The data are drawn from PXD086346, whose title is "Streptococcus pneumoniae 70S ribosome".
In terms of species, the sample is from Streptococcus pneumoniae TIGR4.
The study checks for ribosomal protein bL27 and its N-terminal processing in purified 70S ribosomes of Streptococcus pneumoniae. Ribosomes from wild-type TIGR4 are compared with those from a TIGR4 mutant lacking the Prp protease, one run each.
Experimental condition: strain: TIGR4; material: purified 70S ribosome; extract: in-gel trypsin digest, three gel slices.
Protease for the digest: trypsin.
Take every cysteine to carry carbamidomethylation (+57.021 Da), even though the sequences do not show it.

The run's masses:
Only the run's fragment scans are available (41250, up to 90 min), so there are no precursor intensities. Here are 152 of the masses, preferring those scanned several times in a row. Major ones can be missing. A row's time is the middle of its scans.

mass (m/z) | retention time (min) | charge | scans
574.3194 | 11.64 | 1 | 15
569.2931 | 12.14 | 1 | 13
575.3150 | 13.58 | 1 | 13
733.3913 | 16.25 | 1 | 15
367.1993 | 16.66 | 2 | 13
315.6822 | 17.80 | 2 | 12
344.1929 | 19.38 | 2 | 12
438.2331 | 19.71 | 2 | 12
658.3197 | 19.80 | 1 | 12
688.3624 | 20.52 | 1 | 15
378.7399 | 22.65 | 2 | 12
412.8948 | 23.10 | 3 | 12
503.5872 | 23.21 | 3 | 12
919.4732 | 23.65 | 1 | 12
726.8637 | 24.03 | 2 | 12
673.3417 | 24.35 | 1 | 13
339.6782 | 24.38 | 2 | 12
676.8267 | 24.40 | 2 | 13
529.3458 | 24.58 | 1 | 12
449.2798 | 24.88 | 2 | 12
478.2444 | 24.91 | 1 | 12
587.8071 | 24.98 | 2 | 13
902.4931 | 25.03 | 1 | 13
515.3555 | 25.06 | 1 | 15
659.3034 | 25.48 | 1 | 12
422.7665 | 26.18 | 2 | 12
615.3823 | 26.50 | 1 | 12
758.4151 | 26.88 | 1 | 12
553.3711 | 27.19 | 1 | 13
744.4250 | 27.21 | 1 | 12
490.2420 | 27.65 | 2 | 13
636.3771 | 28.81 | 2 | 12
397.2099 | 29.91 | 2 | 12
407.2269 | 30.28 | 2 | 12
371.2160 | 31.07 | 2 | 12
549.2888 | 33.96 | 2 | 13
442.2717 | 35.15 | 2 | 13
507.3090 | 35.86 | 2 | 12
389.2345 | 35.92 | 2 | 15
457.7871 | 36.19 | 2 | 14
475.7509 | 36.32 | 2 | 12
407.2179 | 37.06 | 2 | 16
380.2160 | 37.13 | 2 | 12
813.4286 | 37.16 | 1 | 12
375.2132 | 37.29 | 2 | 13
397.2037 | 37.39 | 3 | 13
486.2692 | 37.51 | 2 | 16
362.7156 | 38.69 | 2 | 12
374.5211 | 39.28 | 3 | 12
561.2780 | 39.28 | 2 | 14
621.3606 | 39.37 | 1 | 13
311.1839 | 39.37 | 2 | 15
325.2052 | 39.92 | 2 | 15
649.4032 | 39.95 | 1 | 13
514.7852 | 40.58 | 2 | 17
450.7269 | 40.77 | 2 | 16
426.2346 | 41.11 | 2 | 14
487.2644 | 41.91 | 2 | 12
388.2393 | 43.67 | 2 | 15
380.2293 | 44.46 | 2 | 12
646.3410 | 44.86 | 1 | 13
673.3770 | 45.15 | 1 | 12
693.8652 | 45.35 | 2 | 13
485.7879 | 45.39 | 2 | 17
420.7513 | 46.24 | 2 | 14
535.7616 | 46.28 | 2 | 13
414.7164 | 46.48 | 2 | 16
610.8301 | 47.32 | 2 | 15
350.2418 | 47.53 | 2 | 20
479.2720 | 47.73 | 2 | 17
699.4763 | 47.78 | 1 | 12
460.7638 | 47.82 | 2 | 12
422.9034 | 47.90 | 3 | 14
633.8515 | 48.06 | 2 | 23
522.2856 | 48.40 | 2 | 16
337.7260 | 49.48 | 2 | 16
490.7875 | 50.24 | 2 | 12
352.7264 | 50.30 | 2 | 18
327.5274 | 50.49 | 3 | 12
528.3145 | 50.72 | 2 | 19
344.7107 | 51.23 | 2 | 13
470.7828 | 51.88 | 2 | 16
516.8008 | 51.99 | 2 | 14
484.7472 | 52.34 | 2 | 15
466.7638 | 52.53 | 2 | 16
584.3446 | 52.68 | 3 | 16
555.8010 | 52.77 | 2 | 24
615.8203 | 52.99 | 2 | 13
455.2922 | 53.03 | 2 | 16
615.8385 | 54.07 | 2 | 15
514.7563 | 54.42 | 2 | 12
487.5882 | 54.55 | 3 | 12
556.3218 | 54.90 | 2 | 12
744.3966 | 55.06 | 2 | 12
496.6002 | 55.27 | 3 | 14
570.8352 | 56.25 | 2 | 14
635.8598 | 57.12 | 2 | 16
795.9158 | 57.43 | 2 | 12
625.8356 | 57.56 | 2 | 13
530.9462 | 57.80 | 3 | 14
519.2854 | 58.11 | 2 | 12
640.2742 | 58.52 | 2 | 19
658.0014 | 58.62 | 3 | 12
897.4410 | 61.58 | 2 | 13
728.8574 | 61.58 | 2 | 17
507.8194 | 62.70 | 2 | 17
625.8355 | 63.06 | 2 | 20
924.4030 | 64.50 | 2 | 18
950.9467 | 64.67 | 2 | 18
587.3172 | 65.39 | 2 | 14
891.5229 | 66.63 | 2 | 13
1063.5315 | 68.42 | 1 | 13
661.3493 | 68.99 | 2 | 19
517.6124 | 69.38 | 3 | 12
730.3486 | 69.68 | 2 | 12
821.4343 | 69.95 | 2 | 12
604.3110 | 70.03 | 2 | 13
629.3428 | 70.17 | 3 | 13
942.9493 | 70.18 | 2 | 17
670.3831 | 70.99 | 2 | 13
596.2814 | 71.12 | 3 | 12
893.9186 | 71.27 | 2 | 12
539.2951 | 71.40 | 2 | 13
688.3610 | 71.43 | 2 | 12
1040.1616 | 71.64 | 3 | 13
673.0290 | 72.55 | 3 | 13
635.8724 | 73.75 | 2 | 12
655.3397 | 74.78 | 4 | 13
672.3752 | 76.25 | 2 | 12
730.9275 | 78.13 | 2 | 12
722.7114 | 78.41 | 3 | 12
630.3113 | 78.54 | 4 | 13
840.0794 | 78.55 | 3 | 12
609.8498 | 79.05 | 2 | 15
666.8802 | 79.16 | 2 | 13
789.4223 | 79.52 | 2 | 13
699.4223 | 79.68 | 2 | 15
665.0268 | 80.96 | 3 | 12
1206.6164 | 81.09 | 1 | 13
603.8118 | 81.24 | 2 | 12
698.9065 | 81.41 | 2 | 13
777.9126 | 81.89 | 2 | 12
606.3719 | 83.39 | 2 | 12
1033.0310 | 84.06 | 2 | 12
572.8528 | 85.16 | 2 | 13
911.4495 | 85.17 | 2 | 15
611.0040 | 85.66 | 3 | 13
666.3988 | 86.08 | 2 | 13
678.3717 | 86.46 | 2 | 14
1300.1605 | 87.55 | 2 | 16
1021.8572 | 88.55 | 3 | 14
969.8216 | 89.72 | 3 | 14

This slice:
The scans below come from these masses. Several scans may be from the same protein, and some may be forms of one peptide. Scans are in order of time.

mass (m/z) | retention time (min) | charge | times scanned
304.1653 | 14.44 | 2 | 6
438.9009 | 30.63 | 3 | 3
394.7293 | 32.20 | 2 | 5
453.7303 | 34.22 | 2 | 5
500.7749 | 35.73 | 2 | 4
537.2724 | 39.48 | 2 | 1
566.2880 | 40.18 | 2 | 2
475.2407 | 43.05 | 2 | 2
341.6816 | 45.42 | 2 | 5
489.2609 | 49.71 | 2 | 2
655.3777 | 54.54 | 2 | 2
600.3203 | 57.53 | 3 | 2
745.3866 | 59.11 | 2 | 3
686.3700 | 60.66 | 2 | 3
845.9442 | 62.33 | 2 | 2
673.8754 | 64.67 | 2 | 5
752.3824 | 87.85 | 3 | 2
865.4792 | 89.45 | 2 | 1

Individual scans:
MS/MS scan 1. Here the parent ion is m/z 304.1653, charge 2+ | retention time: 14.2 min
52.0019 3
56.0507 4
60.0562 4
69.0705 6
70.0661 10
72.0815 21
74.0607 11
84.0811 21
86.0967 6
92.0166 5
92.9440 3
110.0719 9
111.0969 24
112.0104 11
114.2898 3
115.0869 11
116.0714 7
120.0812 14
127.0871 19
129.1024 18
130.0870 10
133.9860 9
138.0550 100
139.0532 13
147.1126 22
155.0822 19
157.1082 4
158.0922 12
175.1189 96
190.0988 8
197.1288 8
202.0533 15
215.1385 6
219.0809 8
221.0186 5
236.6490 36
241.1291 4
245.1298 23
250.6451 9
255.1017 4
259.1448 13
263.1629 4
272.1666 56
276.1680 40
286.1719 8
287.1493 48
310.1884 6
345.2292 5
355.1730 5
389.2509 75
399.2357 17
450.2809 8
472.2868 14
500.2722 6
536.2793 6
Top hit: no confident match

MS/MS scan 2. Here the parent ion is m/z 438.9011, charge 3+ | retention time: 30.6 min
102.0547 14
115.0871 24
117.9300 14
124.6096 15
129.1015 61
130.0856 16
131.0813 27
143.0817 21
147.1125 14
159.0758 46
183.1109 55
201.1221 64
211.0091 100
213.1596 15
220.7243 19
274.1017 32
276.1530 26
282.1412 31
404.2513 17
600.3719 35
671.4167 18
Top hit: unidentified

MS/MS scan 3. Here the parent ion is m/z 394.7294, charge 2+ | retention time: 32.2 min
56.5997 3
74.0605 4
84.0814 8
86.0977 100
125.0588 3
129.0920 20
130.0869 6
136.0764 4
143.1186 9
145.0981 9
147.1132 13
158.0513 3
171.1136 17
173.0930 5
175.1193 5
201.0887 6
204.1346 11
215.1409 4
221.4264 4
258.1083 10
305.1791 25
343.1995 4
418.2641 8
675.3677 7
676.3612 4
Top hit: LGAELTGK (70%); or LGAEITGK (30%)
Protein: Capsular polysaccharide biosynthesis protein (SP_0103, A0A0H2UMZ0)
Annotated peaks, assuming the first:
mz,ion
86.0977,L/I immonium
305.1791,y3
171.1136,b2
147.1132,y1
204.1346,y2
258.1083,GAE internal
143.1186,a2
84.0814,K-NH3 immonium
418.2641,y4
675.3677,y7
130.0869,y1-NH3
201.0887,AE internal
173.0930,AE-CO internal
74.0605,T immonium
215.1409,LT internal

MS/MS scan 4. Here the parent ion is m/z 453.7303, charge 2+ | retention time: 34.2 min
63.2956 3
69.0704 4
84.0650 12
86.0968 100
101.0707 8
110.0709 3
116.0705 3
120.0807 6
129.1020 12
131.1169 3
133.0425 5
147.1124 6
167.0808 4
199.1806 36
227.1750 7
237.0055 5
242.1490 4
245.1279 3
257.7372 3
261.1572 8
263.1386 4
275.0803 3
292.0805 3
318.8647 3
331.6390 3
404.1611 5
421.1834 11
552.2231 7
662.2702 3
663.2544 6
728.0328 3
Top hit: ILQMCNK (99%)
Protein: Capsular polysaccharide biosynthesis protein (SP_0103, A0A0H2UMZ0)
Annotated peaks:
mz,ion
86.0968,L/I immonium
199.1806,a2
129.1020,y1-H2O
421.1834,y3
261.1572,y2
101.0707,Q immonium
552.2231,y4
227.1750,b2
147.1124,y1
663.2544,y5-NH3
133.0425,C(cam) immonium
404.1611,y3-NH3
242.1490,LQ internal
275.0803,CN internal

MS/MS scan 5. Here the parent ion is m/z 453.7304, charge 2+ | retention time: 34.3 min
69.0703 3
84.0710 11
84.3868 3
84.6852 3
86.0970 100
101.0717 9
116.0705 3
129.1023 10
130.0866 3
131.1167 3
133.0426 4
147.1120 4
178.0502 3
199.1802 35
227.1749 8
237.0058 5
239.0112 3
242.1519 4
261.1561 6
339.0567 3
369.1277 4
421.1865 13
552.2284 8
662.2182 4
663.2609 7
The same precursor as scan 4 and at about the same time. Shared peaks include that scan's b2, y1, y2, y3 and y4.
Top hit: ILQMCNK (99%)
Protein: Capsular polysaccharide biosynthesis protein (SP_0103, A0A0H2UMZ0)
Annotated peaks:
mz,ion
86.0970,L/I immonium
199.1802,a2
421.1865,y3
129.1023,y1-H2O
101.0717,Q immonium
552.2284,y4
227.1749,b2
663.2609,y5-NH3
261.1561,y2
133.0426,C(cam) immonium
147.1120,y1
242.1519,LQ internal
130.0866,y1-NH3

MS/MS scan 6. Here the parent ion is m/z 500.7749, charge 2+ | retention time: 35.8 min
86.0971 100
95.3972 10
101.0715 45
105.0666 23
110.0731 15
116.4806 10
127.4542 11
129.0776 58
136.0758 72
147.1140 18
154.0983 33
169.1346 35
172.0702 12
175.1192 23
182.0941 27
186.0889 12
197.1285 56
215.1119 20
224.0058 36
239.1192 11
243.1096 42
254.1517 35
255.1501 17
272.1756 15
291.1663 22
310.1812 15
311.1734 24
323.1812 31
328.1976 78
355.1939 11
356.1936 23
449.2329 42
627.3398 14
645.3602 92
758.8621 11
Top hit: GAGGLPVGTSGK (99%)
Protein: Probable tRNA sulfurtransferase (thiI, Q97RE1)
Annotated peaks:
mz,ion
86.0971,L/I immonium
645.3602,y7
328.1976,a5
197.1285,PV internal
101.0715,a2
243.1096,b4
449.2329,y5
169.1346,PV-CO internal
254.1517,PVG internal
323.1812,y7^2
356.1936,b5
291.1663,y3
147.1140,y1
627.3398,y7-H2O
186.0889,b3

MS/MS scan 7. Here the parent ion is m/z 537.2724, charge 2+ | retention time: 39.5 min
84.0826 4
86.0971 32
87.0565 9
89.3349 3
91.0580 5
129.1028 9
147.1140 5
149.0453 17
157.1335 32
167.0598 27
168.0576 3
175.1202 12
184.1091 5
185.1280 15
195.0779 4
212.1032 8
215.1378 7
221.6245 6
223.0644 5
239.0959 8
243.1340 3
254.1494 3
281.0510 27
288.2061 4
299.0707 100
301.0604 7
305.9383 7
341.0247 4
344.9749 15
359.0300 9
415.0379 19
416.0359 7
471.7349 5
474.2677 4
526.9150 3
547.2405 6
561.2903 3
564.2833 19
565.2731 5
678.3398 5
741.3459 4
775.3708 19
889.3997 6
Top hit: ALNPNPYER (98%)
Protein: Cell wall surface anchor family protein (SP_0462, A0A0H2UNT6)
Annotated peaks:
mz,ion
157.1335,a2
86.0971,L/I immonium
564.2833,y4
775.3708,y6
185.1280,b2
175.1202,y1
87.0565,N immonium
547.2405,y4-NH3
889.3997,y7

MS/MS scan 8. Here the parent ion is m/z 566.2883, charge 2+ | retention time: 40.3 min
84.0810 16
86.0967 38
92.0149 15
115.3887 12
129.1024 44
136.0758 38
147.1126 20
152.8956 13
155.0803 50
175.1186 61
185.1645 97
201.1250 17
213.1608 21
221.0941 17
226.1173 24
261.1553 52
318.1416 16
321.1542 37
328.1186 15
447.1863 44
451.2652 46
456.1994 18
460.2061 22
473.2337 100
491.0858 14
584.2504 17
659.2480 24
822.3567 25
Top hit: VLPGYEPDNK (99%)
Protein: UPF0371 protein SP_0341 (SP_0341, Q97SJ8) (or a close relative)
Annotated peaks:
mz,ion
473.2337,y4
185.1645,a2
261.1553,y2
155.0803,PG internal
129.1024,y1-H2O
447.1863,PGYE internal
86.0967,L/I immonium
136.0758,Y immonium
822.3567,y7
460.2061,y8^2
213.1608,b2
147.1126,y1
84.0810,K-NH3 immonium
318.1416,PGY internal

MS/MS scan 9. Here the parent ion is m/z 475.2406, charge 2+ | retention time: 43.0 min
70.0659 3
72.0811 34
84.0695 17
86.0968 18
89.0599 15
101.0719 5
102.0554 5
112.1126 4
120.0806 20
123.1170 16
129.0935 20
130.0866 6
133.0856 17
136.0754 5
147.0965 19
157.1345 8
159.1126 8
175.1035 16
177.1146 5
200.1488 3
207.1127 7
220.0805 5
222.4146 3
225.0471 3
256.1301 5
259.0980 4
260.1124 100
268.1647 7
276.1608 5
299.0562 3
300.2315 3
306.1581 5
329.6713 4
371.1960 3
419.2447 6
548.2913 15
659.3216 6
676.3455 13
Top hit: SSVQEIMR (99%)
Protein: Probable tRNA sulfurtransferase (thiI, Q97RE1)
Annotated peaks:
mz,ion
72.0811,V immonium
86.0968,L/I immonium
548.2913,y4
676.3455,y5
419.2447,y3
659.3216,y5-NH3
256.1301,b3-H2O
102.0554,E immonium
306.1581,y2
101.0719,Q immonium
329.6713,y5-H2O^2

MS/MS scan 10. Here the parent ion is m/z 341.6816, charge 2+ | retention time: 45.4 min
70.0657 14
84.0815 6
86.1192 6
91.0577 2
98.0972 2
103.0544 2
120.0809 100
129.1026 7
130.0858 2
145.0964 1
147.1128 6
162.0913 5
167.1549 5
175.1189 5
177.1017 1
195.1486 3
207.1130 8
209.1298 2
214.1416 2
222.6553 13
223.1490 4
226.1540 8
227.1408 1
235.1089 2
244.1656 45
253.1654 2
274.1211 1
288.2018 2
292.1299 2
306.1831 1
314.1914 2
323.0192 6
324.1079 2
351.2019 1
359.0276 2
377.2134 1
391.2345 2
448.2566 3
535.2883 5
Top hit: no confident match

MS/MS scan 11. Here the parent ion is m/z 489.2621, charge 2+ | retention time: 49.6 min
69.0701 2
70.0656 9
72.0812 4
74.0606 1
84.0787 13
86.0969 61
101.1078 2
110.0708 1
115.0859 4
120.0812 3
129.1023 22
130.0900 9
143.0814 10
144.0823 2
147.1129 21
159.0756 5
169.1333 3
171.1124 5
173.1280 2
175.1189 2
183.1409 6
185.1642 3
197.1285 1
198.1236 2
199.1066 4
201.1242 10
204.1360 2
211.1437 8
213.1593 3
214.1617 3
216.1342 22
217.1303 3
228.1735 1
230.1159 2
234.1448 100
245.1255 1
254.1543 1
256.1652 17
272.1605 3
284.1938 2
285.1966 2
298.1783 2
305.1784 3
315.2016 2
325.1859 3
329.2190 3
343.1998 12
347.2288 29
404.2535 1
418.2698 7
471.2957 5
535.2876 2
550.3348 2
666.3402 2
Top hit: TPIMMVSAK (85%)
Protein: Response regulator (SP_2082, A0A0H2US00)
Annotated peaks:
mz,ion
86.0969,L/I immonium
129.1023,y1-H2O
147.1129,y1
201.1242,y2-NH3
70.0656,P immonium
171.1124,a2
199.1066,b2
72.0812,V immonium
305.1784,y3
666.3402,y6
101.1078,K immonium
535.2876,y5
284.1938,a3
74.0606,a1
404.2535,y4

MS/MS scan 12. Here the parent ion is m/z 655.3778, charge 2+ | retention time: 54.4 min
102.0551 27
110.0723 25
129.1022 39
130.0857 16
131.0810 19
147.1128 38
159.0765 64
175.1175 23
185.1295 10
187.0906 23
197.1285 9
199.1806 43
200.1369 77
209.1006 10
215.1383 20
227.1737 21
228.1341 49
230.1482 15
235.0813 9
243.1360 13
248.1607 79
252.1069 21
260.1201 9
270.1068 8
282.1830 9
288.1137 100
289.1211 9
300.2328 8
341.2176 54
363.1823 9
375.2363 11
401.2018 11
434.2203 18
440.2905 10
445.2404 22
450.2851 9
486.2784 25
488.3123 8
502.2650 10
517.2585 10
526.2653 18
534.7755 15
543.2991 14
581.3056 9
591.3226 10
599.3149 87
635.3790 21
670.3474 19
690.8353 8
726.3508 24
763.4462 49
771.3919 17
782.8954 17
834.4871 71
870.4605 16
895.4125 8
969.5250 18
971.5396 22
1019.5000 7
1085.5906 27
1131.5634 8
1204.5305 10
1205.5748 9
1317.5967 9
Top hit: NLIVVTAPGPGSGK (99%)
Protein: UPF0371 protein SP_0341 (SP_0341, Q97SJ8) (or a close relative)
Annotated peaks:
mz,ion
599.3149,y7
200.1369,a2
341.2176,b3
228.1341,b2
129.1022,y1-H2O
147.1128,y1
445.2404,y5
670.3474,y8
969.5250,y11
771.3919,y9
130.0857,y1-NH3
870.4605,y10
440.2905,b4
502.2650,y6
581.3056,y7-H2O

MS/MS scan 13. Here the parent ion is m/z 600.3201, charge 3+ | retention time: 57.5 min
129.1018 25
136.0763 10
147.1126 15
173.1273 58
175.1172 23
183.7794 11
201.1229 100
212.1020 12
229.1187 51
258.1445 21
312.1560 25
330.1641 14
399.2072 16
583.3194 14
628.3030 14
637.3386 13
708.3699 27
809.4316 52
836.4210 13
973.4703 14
Top hit: VETVVQGLHQAGTGFQK (90%)
Protein: Capsular polysaccharide biosynthesis protein (SP_0103, A0A0H2UMZ0)
Annotated peaks:
mz,ion
201.1229,a2
809.4316,b8-NH3
229.1187,b2
708.3699,y7
312.1560,b3-H2O
129.1018,y1-H2O
258.1445,y2-NH3
147.1126,y1
330.1641,b3
973.4703,y9
637.3386,y6
836.4210,y8

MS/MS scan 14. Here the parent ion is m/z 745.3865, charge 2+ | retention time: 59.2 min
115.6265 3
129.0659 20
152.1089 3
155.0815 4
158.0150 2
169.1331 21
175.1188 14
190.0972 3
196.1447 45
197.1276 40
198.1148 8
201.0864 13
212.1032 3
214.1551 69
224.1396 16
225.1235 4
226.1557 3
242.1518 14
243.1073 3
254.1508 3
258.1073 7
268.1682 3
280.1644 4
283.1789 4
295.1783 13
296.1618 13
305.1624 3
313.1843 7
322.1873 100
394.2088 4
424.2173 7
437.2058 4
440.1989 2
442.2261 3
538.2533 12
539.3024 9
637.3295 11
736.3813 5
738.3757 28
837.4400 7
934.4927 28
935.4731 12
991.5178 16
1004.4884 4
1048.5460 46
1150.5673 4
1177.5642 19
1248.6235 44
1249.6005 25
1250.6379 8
Top hit: QIAEGGPVTVTDFR (99%)
Protein: Capsular polysaccharide biosynthesis protein (SP_0103, A0A0H2UMZ0)
Annotated peaks:
mz,ion
322.1873,y2
214.1551,a2
1048.5460,y10
1248.6235,y12
197.1276,PV internal
738.3757,y6
934.4927,y8
169.1331,PV-CO internal
1177.5642,y11
224.1396,b2-H2O
991.5178,y9
175.1188,y1
242.1518,b2
296.1618,b3-NH3
295.1783,b3-H2O
201.0864,AE internal
538.2533,y4
935.4731,b10-NH3
637.3295,y5
837.4400,y7
424.2173,b4-H2O
258.1073,AEG internal
313.1843,b3
736.3813,parent-H2O^2
225.1235,b2-NH3
1150.5673,b12-H2O
437.2058,y3
155.0815,GP internal
212.1032,GGP internal
305.1624,y2-NH3
442.2261,b4
254.1508,GPV internal

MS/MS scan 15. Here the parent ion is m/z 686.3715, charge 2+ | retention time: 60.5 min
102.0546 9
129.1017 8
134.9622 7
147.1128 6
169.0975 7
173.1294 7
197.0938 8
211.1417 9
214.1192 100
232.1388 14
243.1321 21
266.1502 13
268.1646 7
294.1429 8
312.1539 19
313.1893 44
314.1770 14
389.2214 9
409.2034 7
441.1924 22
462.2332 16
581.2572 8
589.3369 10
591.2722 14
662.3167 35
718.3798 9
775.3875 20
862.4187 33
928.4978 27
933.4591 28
Top hit: VNVMPLESINQK (99%)
Protein: Capsular polysaccharide biosynthesis protein (SP_0103, A0A0H2UMZ0)
Annotated peaks:
mz,ion
214.1192,b2
313.1893,b3
928.4978,y8
589.3369,y5
718.3798,y6
389.2214,y3
102.0546,E immonium
197.0938,b2-NH3
129.1017,y1-H2O
147.1128,y1

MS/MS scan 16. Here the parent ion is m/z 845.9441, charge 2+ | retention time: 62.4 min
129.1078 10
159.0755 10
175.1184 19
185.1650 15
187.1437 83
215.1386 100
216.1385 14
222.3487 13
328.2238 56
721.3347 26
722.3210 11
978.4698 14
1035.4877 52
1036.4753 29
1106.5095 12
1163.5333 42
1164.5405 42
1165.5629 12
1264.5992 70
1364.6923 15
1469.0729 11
Top hit: TILVTGAGGSIGSEICR (99%)
Protein: Capsular polysaccharide biosynthesis protein (SP_0103, A0A0H2UMZ0)
Annotated peaks:
mz,ion
215.1386,b2
187.1437,a2
1264.5992,y13
328.2238,b3
1035.4877,y10
1164.5405,y12 M+1
1163.5333,y12
721.3347,y6
175.1184,y1
978.4698,y9
1106.5095,y11
159.0755,TG internal

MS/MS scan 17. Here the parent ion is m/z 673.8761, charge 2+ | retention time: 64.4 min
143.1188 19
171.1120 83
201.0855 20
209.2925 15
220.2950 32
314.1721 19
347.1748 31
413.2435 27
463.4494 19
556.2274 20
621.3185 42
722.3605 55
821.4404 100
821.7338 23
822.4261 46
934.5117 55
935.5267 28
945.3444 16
Top hit: VAELIVTGFNQR (90%)
Protein: Capsular polysaccharide biosynthesis protein (SP_0103, A0A0H2UMZ0)
Annotated peaks:
mz,ion
821.4404,y7
171.1120,b2
722.3605,y6
934.5117,y8
621.3185,y5
413.2435,b4
314.1721,AEL internal
143.1188,a2

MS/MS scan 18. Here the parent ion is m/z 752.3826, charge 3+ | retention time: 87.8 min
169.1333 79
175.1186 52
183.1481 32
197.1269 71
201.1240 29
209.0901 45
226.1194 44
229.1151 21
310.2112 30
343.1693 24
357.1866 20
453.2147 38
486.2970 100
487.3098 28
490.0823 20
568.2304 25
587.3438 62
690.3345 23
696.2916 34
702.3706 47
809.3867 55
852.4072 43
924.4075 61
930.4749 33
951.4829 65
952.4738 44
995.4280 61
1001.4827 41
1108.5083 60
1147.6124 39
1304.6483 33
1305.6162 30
Top hit: KFQGIDYVPVIADIQDYDR (99%)
Protein: Capsular polysaccharide biosynthesis protein (SP_0103, A0A0H2UMZ0)
Annotated peaks:
mz,ion
169.1333,VP-CO internal
197.1269,VP internal
951.4829,b8
995.4280,y8
924.4075,y7
1108.5083,y9
809.3867,y6
175.1186,y1
702.3706,y12^2
1147.6124,b10
453.2147,y3
696.2916,y5
1304.6483,y11
310.2112,PVI internal
568.2304,y4

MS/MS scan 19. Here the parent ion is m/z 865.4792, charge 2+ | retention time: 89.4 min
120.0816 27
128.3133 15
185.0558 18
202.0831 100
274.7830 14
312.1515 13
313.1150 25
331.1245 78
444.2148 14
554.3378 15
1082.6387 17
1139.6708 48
Top hit: NSELFGPTAAALINAIK (90%)
Protein: UPF0371 protein SP_0341 (SP_0341, Q97SJ8) (or a close relative)
Annotated peaks:
mz,ion
202.0831,b2
331.1245,b3
1139.6708,y12
120.0816,F immonium
313.1150,b3-H2O
185.0558,b2-NH3
1082.6387,y11
444.2148,b4

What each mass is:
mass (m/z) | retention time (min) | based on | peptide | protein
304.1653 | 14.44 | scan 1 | unknown | -
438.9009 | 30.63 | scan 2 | unknown | -
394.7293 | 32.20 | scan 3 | LGAELTGK (I or L uncertain) | Capsular polysaccharide biosynthesis protein (A0A0H2UMZ0)
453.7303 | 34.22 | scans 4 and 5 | ILQMCNK | Capsular polysaccharide biosynthesis protein (A0A0H2UMZ0)
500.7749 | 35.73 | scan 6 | GAGGLPVGTSGK | thiI
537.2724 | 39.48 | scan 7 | ALNPNPYER | Cell wall surface anchor family protein (A0A0H2UNT6)
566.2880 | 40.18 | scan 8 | VLPGYEPDNK | SP_0341 (or a close relative)
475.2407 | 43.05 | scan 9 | SSVQEIMR | thiI
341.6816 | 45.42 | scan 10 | unknown | -
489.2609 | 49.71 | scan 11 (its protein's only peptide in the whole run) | TPIMMVSAK | Response regulator (A0A0H2US00) (rests on one peptide)
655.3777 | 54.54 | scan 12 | NLIVVTAPGPGSGK | SP_0341 (or a close relative)
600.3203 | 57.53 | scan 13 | VETVVQGLHQAGTGFQK | Capsular polysaccharide biosynthesis protein (A0A0H2UMZ0)
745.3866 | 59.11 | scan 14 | QIAEGGPVTVTDFR | Capsular polysaccharide biosynthesis protein (A0A0H2UMZ0)
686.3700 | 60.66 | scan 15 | VNVMPLESINQK | Capsular polysaccharide biosynthesis protein (A0A0H2UMZ0)
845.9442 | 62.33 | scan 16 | TILVTGAGGSIGSEICR | Capsular polysaccharide biosynthesis protein (A0A0H2UMZ0)
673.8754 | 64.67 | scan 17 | VAELIVTGFNQR | Capsular polysaccharide biosynthesis protein (A0A0H2UMZ0)
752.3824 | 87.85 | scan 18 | KFQGIDYVPVIADIQDYDR | Capsular polysaccharide biosynthesis protein (A0A0H2UMZ0)
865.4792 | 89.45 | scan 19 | NSELFGPTAAALINAIK | SP_0341 (or a close relative)

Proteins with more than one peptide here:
- Scans 3, 4, 5, 13, 14, 15, 16, 17 and 18: 8 peptides of Capsular polysaccharide biosynthesis protein (SP_0103, A0A0H2UMZ0). These scans cover residues 234-240, 251-267, 286-310, 340-358, 434-445, 472-485 and 578-589 of its 616 residues.
- Scans 6 and 9: 2 peptides of Probable tRNA sulfurtransferase (thiI, Q97RE1). These scans cover residues 90-97 and 168-179 of its 404 residues.
- Scans 8, 12 and 19: 3 peptides of UPF0371 protein SP_0341 (SP_0341, Q97SJ8). These scans cover residues 47-56, 170-183 and 374-390 of its 494 residues. Each could also come from a close relative.